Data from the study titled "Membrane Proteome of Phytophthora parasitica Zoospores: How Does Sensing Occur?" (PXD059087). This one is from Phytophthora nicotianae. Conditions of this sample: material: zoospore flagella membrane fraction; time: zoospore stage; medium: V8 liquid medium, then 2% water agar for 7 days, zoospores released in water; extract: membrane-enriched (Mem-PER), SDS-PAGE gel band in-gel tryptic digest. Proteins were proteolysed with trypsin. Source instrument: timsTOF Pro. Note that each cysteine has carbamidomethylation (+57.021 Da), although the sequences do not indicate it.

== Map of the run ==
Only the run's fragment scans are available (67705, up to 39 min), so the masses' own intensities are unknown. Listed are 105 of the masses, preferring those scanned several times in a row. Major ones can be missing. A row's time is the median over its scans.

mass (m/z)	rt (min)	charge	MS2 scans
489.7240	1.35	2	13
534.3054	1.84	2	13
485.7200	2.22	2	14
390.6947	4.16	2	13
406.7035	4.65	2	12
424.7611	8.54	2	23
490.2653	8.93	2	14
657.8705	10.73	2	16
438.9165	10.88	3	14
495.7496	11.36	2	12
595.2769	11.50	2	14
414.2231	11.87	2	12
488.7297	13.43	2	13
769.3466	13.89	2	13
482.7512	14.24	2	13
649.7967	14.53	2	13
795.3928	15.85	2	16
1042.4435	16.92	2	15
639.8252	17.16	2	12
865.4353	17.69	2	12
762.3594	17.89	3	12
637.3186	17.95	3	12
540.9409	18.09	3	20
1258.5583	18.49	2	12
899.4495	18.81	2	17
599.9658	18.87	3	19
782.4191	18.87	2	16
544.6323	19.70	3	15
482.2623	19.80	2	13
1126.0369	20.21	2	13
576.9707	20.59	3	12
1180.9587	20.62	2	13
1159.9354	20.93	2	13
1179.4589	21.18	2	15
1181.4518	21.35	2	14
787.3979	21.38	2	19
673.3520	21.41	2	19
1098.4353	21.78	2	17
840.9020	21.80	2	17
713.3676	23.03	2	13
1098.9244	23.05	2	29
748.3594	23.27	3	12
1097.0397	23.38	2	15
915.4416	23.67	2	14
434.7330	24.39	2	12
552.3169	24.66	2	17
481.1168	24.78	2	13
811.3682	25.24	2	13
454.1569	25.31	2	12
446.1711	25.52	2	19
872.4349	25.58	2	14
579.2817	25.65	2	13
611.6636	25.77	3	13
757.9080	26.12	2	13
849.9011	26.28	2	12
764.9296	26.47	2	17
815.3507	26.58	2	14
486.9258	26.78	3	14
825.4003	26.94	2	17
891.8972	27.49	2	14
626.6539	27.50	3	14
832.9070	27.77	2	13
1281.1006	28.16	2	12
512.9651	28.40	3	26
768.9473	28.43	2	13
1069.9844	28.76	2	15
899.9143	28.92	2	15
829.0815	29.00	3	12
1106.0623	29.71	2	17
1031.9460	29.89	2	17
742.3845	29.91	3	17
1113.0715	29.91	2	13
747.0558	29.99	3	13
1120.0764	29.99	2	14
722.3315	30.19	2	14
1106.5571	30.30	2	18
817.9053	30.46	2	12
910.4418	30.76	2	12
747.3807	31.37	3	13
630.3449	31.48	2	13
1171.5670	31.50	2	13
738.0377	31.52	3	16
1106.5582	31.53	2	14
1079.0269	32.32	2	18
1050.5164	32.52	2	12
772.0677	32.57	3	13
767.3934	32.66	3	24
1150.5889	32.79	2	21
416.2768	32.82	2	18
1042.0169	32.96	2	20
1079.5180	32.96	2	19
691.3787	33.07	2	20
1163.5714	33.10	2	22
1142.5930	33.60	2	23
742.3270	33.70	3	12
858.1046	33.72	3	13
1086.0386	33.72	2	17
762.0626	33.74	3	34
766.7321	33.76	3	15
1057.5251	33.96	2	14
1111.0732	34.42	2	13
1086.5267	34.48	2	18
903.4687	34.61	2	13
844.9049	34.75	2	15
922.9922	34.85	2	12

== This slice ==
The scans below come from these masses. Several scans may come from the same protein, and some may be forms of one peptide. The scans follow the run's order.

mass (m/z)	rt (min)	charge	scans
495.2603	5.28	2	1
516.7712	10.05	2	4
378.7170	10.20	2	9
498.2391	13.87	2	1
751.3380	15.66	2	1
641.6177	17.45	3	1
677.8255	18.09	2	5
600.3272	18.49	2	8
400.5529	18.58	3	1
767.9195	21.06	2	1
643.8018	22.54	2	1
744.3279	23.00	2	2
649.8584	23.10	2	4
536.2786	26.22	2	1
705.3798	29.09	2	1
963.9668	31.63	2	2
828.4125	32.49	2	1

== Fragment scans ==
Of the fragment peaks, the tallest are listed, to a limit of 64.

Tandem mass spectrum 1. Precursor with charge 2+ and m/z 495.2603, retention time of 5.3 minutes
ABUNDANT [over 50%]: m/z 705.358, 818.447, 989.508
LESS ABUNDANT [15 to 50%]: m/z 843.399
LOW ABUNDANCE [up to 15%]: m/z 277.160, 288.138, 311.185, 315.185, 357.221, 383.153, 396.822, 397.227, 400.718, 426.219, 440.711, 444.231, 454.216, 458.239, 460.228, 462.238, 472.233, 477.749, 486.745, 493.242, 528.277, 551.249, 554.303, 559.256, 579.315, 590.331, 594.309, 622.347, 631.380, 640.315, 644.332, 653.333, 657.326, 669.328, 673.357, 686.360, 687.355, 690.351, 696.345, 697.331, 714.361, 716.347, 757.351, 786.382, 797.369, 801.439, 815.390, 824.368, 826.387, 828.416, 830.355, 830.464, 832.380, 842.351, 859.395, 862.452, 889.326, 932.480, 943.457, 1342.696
What each peak is: 989.508 is prec+; 705.358 is y5+; 818.447 is y6+; 843.399 is b7+; 932.480 is y7+; 590.331 is y4+; 462.238 is y3+; 714.361 is b6+; 486.745 is prec-NH3++; 697.331 is b6-NH3+; 687.355 is y5-H2O+; 444.231 is y3-H2O+; 559.256 is DKWE internal; 400.718 is y6-H2O++; 696.345 is b6-H2O+; 458.239 is y7-NH3++; 686.360 is a6+; 826.387 is b7-NH3+; 528.277 is b5+; 383.153 is b4-NH3+; 315.185 is KW internal
Top hit: GNLDKWEK
Chance of being right: 99%
From: PDEase domain-containing protein (AM588_10007325, A0A0W8DNU6)

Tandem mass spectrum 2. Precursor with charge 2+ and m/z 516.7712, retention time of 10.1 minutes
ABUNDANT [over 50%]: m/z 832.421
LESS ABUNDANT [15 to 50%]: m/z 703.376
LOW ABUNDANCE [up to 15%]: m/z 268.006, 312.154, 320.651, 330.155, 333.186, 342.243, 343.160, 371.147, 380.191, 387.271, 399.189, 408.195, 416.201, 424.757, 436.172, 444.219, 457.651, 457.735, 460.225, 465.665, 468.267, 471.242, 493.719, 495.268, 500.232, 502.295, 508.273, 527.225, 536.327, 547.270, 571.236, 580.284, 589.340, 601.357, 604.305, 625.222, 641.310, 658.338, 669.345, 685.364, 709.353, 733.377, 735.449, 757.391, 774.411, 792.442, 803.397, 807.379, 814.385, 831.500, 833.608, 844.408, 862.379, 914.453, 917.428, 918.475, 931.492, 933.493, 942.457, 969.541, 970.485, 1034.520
What each peak is: 832.421 is y7+; 703.376 is y6+; 589.340 is y5+; 502.295 is y4+; 685.364 is y6-H2O+; 387.271 is y3+; 931.492 is y8+; 312.154 is b3-H2O+; 457.735 is y8-NH3++; 343.160 is VEN internal; 914.453 is y8-NH3+; 408.195 is y7-NH3++
Top hit: TVENSDVIR
Chance of being right: 99%
From: Cellulose synthase 2 (AM587_10014279, A0A0W8DD41)

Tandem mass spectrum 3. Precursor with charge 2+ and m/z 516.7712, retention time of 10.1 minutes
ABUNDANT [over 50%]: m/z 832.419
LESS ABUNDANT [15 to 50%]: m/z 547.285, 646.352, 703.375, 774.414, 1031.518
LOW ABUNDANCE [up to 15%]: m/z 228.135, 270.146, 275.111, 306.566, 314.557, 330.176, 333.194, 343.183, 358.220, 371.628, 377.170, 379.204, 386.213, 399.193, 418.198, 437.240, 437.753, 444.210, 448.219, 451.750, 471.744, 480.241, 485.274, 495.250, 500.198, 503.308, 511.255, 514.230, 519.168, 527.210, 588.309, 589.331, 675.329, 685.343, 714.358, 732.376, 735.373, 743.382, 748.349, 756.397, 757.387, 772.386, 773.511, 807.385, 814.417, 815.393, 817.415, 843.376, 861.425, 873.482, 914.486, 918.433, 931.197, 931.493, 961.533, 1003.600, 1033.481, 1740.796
The same precursor as scan 2 and at about the same time. Shared peaks include scan 2's y5+, y6+, y7+ and y8+.
What each peak is: 832.419 is y7+; 703.375 is y6+; 589.331 is y5+; 931.493 is y8+; 485.274 is y4-NH3+; 343.183 is y6-H2O++; 815.393 is y7-NH3+; 444.210 is b4+
Top hit: TVENSDVIR
Chance of being right: 98%
From: Cellulose synthase 2 (AM587_10014279, A0A0W8DD41)
Likely co-fragmented peptide: ASVQVVDGTR, 2+, precursor 516.28. Ions: 448.219 is y4+; 547.285 is y5+; 646.352 is y6+; 774.414 is y7+; 873.482 is y8+

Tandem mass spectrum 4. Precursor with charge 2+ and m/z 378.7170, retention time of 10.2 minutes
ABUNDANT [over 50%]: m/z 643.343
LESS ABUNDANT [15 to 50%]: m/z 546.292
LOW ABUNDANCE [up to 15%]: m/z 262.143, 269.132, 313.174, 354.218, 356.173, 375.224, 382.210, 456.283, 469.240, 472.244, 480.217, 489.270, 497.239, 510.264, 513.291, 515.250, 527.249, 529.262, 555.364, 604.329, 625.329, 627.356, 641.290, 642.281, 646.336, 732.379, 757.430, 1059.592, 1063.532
What each peak is: 643.343 is y6+; 546.292 is y5+; 497.239 is PGNLD internal; 354.218 is a4+; 625.329 is y6-H2O+; 489.270 is y4+; 382.210 is b4+; 375.224 is y3+; 472.244 is y4-NH3+; 529.262 is y5-NH3+; 313.174 is y6-H2O++; 262.143 is y2+
Top hit: LPGNLDK
Chance of being right: 99%
From: PDEase domain-containing protein (AM588_10007325, A0A0W8DNU6)

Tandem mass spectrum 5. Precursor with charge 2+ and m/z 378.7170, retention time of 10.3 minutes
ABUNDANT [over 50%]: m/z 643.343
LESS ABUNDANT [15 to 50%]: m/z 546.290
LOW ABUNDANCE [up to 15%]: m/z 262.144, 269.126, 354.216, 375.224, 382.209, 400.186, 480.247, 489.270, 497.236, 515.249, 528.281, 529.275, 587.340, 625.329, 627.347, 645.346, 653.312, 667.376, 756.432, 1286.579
Same precursor as scan 4 and at about the same time. Recurring here: that scan's b4+, y2+, y3+, y4+, y5+ and y6+.
What each peak is: 643.343 is y6+; 546.290 is y5+; 497.236 is PGNLD internal; 354.216 is a4+; 625.329 is y6-H2O+; 269.126 is PGN internal; 382.209 is b4+; 489.270 is y4+; 756.432 is prec+; 375.224 is y3+; 400.186 is GNLD internal; 262.144 is y2+; 528.281 is y5-H2O+
Top hit: LPGNLDK
Chance of being right: 99%
From: PDEase domain-containing protein (AM588_10007325, A0A0W8DNU6)

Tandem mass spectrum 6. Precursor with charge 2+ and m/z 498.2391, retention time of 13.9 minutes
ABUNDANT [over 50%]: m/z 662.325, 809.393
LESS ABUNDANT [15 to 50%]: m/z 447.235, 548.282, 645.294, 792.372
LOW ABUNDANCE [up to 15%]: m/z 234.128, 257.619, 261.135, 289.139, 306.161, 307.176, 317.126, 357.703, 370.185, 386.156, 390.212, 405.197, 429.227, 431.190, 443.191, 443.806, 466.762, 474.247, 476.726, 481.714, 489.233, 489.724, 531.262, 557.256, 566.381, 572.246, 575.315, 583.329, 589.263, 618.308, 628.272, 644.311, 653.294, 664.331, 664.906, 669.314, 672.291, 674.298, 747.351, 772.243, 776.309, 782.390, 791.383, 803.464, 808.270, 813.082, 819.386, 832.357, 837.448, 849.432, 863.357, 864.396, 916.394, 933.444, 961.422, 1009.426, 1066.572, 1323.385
What each peak is: 662.325 is y7+; 809.393 is y8+; 548.282 is y6+; 447.235 is y5+; 645.294 is y7-NH3+; 792.372 is y8-NH3+; 489.724 is prec-NH3++; 644.311 is y7-H2O+; 306.161 is a2+; 390.212 is y4+; 791.383 is y8-H2O+; 489.233 is prec-H2O++; 429.227 is y5-H2O+; 405.197 is y8++
Top hit: WFNTGGASR
Chance of being right: 99%
From: Cellulose synthase 2 (AM587_10014279, A0A0W8DD41)

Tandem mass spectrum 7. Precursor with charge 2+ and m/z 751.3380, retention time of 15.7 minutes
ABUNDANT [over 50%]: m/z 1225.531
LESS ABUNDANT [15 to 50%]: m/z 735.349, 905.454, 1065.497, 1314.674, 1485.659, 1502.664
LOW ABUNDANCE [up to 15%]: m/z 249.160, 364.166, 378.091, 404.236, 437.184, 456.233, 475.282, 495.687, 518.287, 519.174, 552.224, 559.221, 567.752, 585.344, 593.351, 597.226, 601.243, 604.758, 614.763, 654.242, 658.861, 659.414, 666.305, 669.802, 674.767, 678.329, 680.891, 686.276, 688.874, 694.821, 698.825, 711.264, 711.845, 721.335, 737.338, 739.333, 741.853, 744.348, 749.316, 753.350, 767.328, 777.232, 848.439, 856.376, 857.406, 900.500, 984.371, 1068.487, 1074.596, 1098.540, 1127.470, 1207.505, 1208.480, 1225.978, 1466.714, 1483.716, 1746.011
What each peak is: 1225.531 is y11+; 735.349 is y7+; 905.454 is y9+; 1065.497 is y10+; 767.328 is b6+; 437.184 is b3+; 1207.505 is y11-H2O+; 678.329 is y6+; 848.439 is y8+; 654.242 is b5+; 739.333 is a6+; 669.802 is y12++; 378.091 is CCG internal; 249.160 is a2+; 518.287 is y5+; 604.758 is y11-NH3++; 984.371 is b8+; 749.316 is b6-H2O+; 597.226 is b4+; 1208.480 is y11-NH3+
Top hit: YICCGIGCNSVAK
Chance of being right: 99%
From: Cellulose synthase 2 (AM587_10014279, A0A0W8DD41)

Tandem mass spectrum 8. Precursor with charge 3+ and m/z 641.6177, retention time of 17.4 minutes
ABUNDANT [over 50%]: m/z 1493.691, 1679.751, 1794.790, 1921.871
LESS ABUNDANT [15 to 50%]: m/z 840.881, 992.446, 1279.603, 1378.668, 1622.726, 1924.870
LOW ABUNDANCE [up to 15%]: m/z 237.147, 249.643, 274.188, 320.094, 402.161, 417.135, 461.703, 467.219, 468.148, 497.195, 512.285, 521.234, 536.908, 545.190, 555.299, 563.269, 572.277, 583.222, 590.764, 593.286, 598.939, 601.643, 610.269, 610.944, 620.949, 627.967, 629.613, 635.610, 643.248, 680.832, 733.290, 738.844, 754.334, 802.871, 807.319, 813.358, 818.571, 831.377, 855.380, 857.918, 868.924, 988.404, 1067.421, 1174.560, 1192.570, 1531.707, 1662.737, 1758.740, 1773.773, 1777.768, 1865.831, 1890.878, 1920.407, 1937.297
What each peak is: 1794.790 is y16+; 1493.691 is y13+; 1679.751 is y15+; 1279.603 is y11+; 1622.726 is y14+; 1378.668 is y12+; 992.446 is y8+; 1865.831 is y17+; 1192.570 is y10+; 1777.768 is y16-NH3+; 855.380 is y7+; 545.190 is b6+; 635.610 is prec-H2O+++; 754.334 is y6+; 274.188 is y2+; 1174.560 is y10-H2O+; 738.844 is y13-NH3++; 1662.737 is y15-NH3+; 680.832 is y12-H2O++; 831.377 is y15-H2O++; 802.871 is y14-H2O++
Top hit: GADGEDVSSLHTYSDDVR
Chance of being right: 99%
From: Cellulose synthase 2 (AM587_10014279, A0A0W8DD41)

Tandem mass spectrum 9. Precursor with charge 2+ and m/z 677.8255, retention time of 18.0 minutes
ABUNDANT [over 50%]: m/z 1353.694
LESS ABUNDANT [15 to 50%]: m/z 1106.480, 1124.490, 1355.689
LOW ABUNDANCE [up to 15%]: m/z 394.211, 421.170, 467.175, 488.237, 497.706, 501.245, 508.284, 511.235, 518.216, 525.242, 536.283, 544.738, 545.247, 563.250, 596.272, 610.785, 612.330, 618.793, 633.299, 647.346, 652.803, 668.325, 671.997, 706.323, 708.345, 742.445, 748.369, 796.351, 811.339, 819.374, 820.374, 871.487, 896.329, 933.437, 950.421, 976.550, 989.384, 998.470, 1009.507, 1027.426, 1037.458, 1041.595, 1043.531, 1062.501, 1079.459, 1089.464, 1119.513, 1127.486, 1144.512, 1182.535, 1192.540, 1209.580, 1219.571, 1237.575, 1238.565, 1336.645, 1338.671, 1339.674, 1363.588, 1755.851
What each peak is: 1124.490 is b11+; 1106.480 is b11-H2O+; 1219.571 is b12-H2O+; 1209.580 is a12+; 1037.458 is b10+; 950.421 is b9+; 536.283 is b5+; 819.374 is y8+; 1237.575 is b12+; 1144.512 is y11+; 748.369 is b7+
Top hit: PITSHPDDSSSLV
Chance of being right: 99%
From: Palmitoyltransferase (AM587_10017592, A0A0W8D6G2)

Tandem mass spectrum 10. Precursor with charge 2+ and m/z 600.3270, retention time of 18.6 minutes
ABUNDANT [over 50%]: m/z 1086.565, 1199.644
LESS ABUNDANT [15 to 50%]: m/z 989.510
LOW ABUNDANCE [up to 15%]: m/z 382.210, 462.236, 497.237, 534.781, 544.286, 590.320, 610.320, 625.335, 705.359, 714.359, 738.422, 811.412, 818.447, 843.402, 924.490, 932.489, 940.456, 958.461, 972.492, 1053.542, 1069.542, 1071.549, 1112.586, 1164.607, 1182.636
Against scan 1, the neutral mass is about 210.13 Da heavier. Shared peaks include scan 1's y3+, y5+, y6+ and y7+. Moved by the same mass: that scan's b5+ to 738.422 (b7+ here), b6+ to 924.490 (b8+ here), b7+ to 1053.542 (b9+ here).
What each peak is: 1199.644 is prec+; 1086.565 is y9+; 989.510 is y8+; 1069.542 is y9-NH3+; 1053.542 is b9+; 932.489 is y7+; 705.359 is y5+; 818.447 is y6+; 924.490 is b8+; 462.236 is y3+; 610.320 is b6+; 497.237 is PGNLD internal; 972.492 is y8-NH3+; 625.335 is PGNLDK internal; 738.422 is b7+; 534.781 is y9-H2O++; 382.210 is b4+
Top hit: LPGNLDKWEK
Chance of being right: 99%
From: PDEase domain-containing protein (AM588_10007325, A0A0W8DNU6)

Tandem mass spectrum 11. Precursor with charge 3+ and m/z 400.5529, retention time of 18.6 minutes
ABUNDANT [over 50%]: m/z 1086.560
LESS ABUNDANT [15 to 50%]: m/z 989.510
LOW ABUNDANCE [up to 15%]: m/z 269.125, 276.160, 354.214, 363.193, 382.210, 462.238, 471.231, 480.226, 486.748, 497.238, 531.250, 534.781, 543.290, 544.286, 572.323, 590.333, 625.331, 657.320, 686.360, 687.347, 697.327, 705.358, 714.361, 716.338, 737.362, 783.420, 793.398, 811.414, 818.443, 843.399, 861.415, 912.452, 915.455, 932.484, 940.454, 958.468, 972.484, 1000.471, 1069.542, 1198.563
The same neutral mass as scan 10, in a different charge state and at about the same time. The peaks in common include that scan's b4+, y3+, y5+, y6+, y7+, y8+ and y9+.
What each peak is: 1086.560 is y9+; 989.510 is y8+; 705.358 is y5+; 932.484 is y7+; 1069.542 is y9-NH3+; 818.443 is y6+; 590.333 is y4+; 497.238 is PGNLD internal; 462.238 is y3+; 625.331 is PGNLDK internal; 534.781 is y9-H2O++; 687.347 is y5-H2O+; 972.484 is y8-NH3+; 915.455 is y7-NH3+; 382.210 is b4+; 269.125 is PGN internal; 276.160 is y2+; 486.748 is y8-NH3++; 354.214 is a4+; 572.323 is y4-H2O+
Top hit: LPGNLDKWEK
Chance of being right: 99%
From: PDEase domain-containing protein (AM588_10007325, A0A0W8DNU6)

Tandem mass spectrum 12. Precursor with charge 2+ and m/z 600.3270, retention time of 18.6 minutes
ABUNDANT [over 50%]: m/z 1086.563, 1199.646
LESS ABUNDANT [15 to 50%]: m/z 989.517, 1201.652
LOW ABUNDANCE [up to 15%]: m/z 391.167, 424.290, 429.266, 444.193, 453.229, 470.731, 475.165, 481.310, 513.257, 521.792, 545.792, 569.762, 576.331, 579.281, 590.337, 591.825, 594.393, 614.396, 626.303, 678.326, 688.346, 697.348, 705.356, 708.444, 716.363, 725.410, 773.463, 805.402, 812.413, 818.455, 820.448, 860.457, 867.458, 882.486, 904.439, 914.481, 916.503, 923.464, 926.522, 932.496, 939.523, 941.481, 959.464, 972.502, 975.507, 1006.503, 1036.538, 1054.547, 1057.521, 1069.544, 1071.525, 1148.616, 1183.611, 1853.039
Same precursor as scan 10 and at about the same time. The peaks in common include scan 10's y5+, y6+, y7+, y8+ and y9+.
What each peak is: 1086.563 is y9+; 989.517 is y8+; 1069.544 is y9-NH3+; 705.356 is y5+; 590.337 is y4+; 818.455 is y6+; 591.825 is prec-NH3++; 688.346 is y5-NH3+; 932.496 is y7+; 1036.538 is b9-NH3+; 914.481 is y7-H2O+; 972.502 is y8-NH3+
Top hit: LPGNLDKWEK
Chance of being right: 99%
From: PDEase domain-containing protein (AM588_10007325, A0A0W8DNU6)

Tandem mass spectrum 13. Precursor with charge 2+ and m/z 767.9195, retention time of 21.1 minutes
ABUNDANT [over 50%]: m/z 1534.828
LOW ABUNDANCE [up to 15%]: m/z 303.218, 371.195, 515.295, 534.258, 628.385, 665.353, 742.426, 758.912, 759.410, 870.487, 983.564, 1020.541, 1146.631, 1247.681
What each peak is: 1534.828 is prec+; 870.487 is y7+; 983.564 is y8+; 1247.681 is y10+; 759.410 is prec-NH3++; 1146.631 is y9+; 515.295 is y4+; 742.426 is y6+; 1020.541 is b9+; 628.385 is y5+; 665.353 is b6+; 758.912 is prec-H2O++; 534.258 is b5-H2O+; 371.195 is b4-H2O+; 303.218 is y2+
Top hit: SSITYLQNLPDKR
Chance of being right: 99%
From: Palmitoyltransferase (AM587_10017592, A0A0W8D6G2)

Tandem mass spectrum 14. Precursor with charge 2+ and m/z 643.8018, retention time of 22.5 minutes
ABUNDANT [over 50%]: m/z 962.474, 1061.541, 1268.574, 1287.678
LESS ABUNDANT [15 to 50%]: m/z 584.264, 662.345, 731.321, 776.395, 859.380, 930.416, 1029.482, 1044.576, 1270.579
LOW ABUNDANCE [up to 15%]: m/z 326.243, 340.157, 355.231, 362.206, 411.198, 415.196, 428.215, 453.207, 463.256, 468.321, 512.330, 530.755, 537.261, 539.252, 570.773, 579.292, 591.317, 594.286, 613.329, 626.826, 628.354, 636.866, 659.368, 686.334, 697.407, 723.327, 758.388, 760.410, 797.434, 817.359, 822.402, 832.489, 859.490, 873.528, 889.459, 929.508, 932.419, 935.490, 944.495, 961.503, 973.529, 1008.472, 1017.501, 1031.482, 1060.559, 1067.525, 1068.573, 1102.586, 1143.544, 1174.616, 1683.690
What each peak is: 930.416 is y7+; 859.380 is y6+; 731.321 is y5+; 1029.482 is y8+; 453.207 is y3+; 428.215 is b4+; 539.252 is b5-NH3+; 817.359 is b7-NH3+
Top hit: QEVAQFMYDR
Chance of being right: 99%
From: Cellulose synthase 2 (AM587_10014279, A0A0W8DD41)
Likely co-fragmented peptide: LIVWNAQTTNK, 2+, precursor 644.36. Ions: 326.243 is b3+; 362.206 is y3+; 662.345 is y6+; 697.407 is b6+; 776.395 is y7+; 962.474 is y8+; 1061.541 is y9+

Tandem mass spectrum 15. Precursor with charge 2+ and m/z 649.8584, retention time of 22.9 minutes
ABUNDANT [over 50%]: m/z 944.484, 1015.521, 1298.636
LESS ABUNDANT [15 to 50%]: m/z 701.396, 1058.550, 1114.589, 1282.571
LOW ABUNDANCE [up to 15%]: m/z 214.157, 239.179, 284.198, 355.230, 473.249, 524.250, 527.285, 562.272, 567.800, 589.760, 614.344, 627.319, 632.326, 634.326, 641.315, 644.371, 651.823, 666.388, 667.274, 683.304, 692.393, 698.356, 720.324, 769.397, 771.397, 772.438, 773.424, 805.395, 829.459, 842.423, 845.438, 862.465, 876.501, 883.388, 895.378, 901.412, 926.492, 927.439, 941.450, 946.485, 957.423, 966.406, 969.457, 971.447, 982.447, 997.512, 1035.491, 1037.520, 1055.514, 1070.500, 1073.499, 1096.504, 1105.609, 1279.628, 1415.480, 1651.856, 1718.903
What each peak is: 1015.521 is y10+; 944.484 is y9+; 1114.589 is y11+; 701.396 is y6+; 829.459 is y8+; 772.438 is y7+; 284.198 is b3+; 769.397 is b9+; 355.230 is b4+; 997.512 is y10-H2O+; 614.344 is y12++; 644.371 is y5+; 527.285 is b6+
Top hit: AIVAN(deam)GAGNIIER
Chance of being right: 99%
From: Cellulose synthase 2 (AM587_10014279, A0A0W8DD41)

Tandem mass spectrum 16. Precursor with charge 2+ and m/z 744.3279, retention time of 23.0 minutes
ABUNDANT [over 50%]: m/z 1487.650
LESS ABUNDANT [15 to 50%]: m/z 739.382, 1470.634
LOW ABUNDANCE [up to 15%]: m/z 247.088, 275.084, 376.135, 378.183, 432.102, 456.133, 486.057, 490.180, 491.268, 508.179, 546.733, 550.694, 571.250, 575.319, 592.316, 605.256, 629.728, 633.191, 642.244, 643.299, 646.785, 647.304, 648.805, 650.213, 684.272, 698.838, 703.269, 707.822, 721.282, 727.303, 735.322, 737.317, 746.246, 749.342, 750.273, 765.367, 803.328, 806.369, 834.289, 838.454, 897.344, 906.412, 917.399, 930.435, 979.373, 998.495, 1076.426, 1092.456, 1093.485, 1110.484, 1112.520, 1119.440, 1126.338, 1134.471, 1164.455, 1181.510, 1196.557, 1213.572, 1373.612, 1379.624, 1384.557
What each peak is: 1487.650 is prec+; 739.382 is y6+; 1213.572 is y10+; 1112.520 is y9+; 838.454 is y7+; 1373.612 is y11+; 592.316 is y5+; 998.495 is y8+; 378.183 is y3+; 275.084 is b2+; 735.322 is prec-H2O++; 247.088 is a2+; 650.213 is b5+; 1110.484 is b9+; 979.373 is b8-H2O+; 376.135 is b3+; 1181.510 is b10+; 490.180 is b4+; 633.191 is b5-NH3+; 1092.456 is b9-H2O+; 1196.557 is y10-NH3+; 491.268 is y4+
Top hit: NCTNCVFTIACK
Chance of being right: 99%
From: Palmitoyltransferase (AM587_10017592, A0A0W8D6G2)

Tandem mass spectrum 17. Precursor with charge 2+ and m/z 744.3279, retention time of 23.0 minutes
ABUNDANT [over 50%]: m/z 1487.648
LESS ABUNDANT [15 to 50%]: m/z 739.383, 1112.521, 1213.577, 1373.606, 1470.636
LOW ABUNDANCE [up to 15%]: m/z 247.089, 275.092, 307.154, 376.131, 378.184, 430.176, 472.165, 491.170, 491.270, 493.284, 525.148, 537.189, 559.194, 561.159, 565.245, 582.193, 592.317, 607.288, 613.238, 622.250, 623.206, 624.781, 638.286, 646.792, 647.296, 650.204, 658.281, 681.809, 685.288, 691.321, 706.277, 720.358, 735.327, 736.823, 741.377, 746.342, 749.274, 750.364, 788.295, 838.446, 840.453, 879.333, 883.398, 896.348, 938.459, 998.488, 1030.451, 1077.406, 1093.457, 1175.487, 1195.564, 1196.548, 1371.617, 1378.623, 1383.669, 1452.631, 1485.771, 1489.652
Same precursor as scan 16 and at about the same time. Recurring here: that scan's y4+, y5+, y6+, y7+, y8+, y9+, y10+ and y11+.
What each peak is: 1487.648 is prec+; 739.383 is y6+; 1213.577 is y10+; 1112.521 is y9+; 1373.606 is y11+; 592.317 is y5+; 998.488 is y8+; 838.446 is y7+; 735.327 is prec-H2O++; 378.184 is y3+; 491.270 is y4+; 650.204 is b5+; 1195.564 is y10-H2O+; 1196.548 is y10-NH3+; 749.274 is b6+; 607.288 is y10++; 1093.457 is b9-NH3+; 896.348 is b7+; 879.333 is b7-NH3+; 376.131 is b3+; 247.089 is a2+; 472.165 is b4-H2O+
Top hit: NCTNCVFTIACK
Chance of being right: 99%
From: Palmitoyltransferase (AM587_10017592, A0A0W8D6G2)

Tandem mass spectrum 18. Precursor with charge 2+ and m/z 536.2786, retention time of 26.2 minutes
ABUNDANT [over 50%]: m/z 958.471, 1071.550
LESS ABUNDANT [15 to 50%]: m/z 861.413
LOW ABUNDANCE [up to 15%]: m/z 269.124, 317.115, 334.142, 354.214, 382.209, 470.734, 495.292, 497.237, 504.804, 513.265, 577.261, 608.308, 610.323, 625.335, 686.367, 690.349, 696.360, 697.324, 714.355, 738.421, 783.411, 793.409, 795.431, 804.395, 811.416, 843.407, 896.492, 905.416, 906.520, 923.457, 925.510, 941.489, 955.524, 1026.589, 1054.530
Against scan 11, the neutral mass is about 128.09 Da lighter. Recurring here: scan 11's b4+. Shifted by that mass: that scan's y3+ to 334.142 (y2+ here), y5+ to 577.261 (y4+ here), y6+ to 690.349 (y5+ here), y7+ to 804.395 (y6+ here), y8+ to 861.413 (y7+ here).
What each peak is: 958.471 is y8+; 1071.550 is prec+; 861.413 is y7+; 738.421 is b7+; 804.395 is y6+; 577.261 is y4+; 625.335 is PGNLDK internal; 690.349 is y5+; 497.237 is PGNLD internal; 334.142 is y2+; 382.209 is b4+; 610.323 is b6+; 843.407 is y7-H2O+; 470.734 is y8-H2O++; 269.124 is PGN internal; 354.214 is a4+; 495.292 is b5+
Top hit: LPGNLDKWE
Chance of being right: 99%
From: PDEase domain-containing protein (AM588_10007325, A0A0W8DNU6)

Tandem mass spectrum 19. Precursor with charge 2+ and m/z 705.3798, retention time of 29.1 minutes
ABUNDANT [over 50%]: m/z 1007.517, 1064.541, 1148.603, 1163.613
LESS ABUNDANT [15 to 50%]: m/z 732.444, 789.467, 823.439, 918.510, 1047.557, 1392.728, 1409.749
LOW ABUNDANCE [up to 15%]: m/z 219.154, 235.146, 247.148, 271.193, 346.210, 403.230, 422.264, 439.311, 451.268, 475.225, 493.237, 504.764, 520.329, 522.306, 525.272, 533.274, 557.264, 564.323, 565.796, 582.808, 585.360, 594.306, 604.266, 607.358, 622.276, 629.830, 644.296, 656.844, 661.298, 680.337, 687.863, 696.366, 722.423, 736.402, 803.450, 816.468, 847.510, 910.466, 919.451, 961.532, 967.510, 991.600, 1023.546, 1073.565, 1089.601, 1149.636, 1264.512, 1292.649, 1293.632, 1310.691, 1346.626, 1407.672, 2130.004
What each peak is: 1064.541 is y10+; 1163.613 is y11+; 1007.517 is y9+; 1409.749 is prec+; 823.439 is y7+; 607.358 is y5+; 1310.691 is y12+; 910.466 is y8+; 247.148 is b2+; 736.402 is y6+; 403.230 is b4+; 346.210 is b3+; 1293.632 is y12-NH3+; 520.329 is y4+; 1292.649 is y12-H2O+; 696.366 is prec-H2O++
Top hit: VFVGPSSESVFVR
Chance of being right: 99%
From: Palmitoyltransferase (AM587_10017592, A0A0W8D6G2)
Likely co-fragmented peptide: VYTEEGPLALYR, 2+, precursor 705.87. Ions: 451.268 is y3+; 522.306 is y4+; 622.276 is b5+; 732.444 is y6+; 789.467 is y7+; 918.510 is y8+; 1047.557 is y9+; 1148.603 is y10+

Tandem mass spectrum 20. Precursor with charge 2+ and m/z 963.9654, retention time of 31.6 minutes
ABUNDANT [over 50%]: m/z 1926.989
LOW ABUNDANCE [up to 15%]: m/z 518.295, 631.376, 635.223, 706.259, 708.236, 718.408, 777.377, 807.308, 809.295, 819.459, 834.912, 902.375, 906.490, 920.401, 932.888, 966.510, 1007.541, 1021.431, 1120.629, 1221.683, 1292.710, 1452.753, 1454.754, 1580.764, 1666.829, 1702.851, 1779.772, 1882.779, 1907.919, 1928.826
What each peak is: 1007.541 is y9+; 906.490 is y8+; 1120.629 is y10+; 807.308 is b7+; 1221.683 is y11+; 902.375 is b8-H2O+; 920.401 is b8+; 1666.829 is y15+; 1292.710 is y12+; 819.459 is y7+; 706.259 is b6+; 1452.753 is y13+; 718.408 is y6+; 631.376 is y5+; 1021.431 is b9+; 635.223 is b5+; 518.295 is y4+
Top hit: MEVDCATITSTSLETLR
Chance of being right: 99%
From: Cellulose synthase 2 (AM587_10014279, A0A0W8DD41)

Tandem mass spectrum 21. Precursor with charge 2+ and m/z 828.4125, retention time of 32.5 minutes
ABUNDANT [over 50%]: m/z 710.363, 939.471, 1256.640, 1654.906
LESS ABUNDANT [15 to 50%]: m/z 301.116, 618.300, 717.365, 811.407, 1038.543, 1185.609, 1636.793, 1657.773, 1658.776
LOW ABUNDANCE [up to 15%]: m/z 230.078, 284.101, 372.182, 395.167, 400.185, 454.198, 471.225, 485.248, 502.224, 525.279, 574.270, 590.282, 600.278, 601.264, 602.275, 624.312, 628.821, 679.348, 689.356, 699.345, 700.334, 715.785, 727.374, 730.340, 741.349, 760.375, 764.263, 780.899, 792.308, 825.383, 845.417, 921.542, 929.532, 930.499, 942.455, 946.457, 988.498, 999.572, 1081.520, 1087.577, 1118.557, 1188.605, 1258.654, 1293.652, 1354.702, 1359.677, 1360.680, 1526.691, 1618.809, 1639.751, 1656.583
What each peak is: 939.471 is y7+; 710.363 is y5+; 1256.640 is y10+; 1185.609 is y9+; 1038.543 is y8+; 811.407 is y6+; 618.300 is b6+; 717.365 is b7+; 301.116 is b3+; 946.457 is b9+; 400.185 is b4+; 601.264 is b6-NH3+; 700.334 is b7-NH3+; 471.225 is b5+; 485.248 is y3+; 230.078 is b2+; 699.345 is b7-H2O+; 845.417 is b8+; 454.198 is b5-NH3+; 628.821 is y10++; 600.278 is b6-H2O+
Top hit: DNAVAFVQTPQYFR
Chance of being right: 99%
From: Cellulose synthase 2 (AM587_10014279, A0A0W8DD41)

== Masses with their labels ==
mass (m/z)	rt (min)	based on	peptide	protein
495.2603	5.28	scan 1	GNLDKWEK	PDEase domain-containing protein (A0A0W8DNU6)
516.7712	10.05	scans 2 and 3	TVENSDVIR	Cellulose synthase 2 (A0A0W8DD41)
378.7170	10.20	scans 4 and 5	LPGNLDK	PDEase domain-containing protein (A0A0W8DNU6)
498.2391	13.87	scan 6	WFNTGGASR	Cellulose synthase 2 (A0A0W8DD41)
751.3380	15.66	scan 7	YICCGIGCNSVAK	Cellulose synthase 2 (A0A0W8DD41)
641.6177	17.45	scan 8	GADGEDVSSLHTYSDDVR	Cellulose synthase 2 (A0A0W8DD41)
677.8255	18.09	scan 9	PITSHPDDSSSLV	Palmitoyltransferase (A0A0W8D6G2)
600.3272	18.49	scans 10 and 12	LPGNLDKWEK	PDEase domain-containing protein (A0A0W8DNU6)
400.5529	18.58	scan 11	LPGNLDKWEK	PDEase domain-containing protein (A0A0W8DNU6)
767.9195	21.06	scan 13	SSITYLQNLPDKR	Palmitoyltransferase (A0A0W8D6G2)
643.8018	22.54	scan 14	QEVAQFMYDR	Cellulose synthase 2 (A0A0W8DD41)
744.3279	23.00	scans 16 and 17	NCTNCVFTIACK	Palmitoyltransferase (A0A0W8D6G2)
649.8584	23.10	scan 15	AIVAN(deam)GAGNIIER	Cellulose synthase 2 (A0A0W8DD41)
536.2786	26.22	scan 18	LPGNLDKWE	PDEase domain-containing protein (A0A0W8DNU6)
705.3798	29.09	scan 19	VFVGPSSESVFVR	Palmitoyltransferase (A0A0W8D6G2)
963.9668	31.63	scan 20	MEVDCATITSTSLETLR	Cellulose synthase 2 (A0A0W8DD41)
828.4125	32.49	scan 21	DNAVAFVQTPQYFR	Cellulose synthase 2 (A0A0W8DD41)

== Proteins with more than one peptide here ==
- Scans 1, 4, 5, 10, 11, 12 and 18: 4 peptides of PDEase domain-containing protein (AM588_10007325, A0A0W8DNU6). These scans cover residues 139-148 of its 155 residues.
- Scans 2, 3, 6, 7, 8, 14, 15, 20 and 21: 8 peptides of Cellulose synthase 2 (AM587_10014279, A0A0W8DD41). These scans cover residues 181-193, 243-259, 414-423, 541-553, 628-659, 871-879 and 910-918 of its 1026 residues.
- Scans 9, 13, 16, 17 and 19: 4 peptides of Palmitoyltransferase (AM587_10017592, A0A0W8D6G2). These scans cover residues 77-101, 584-596 and 627-639 of its 639 residues.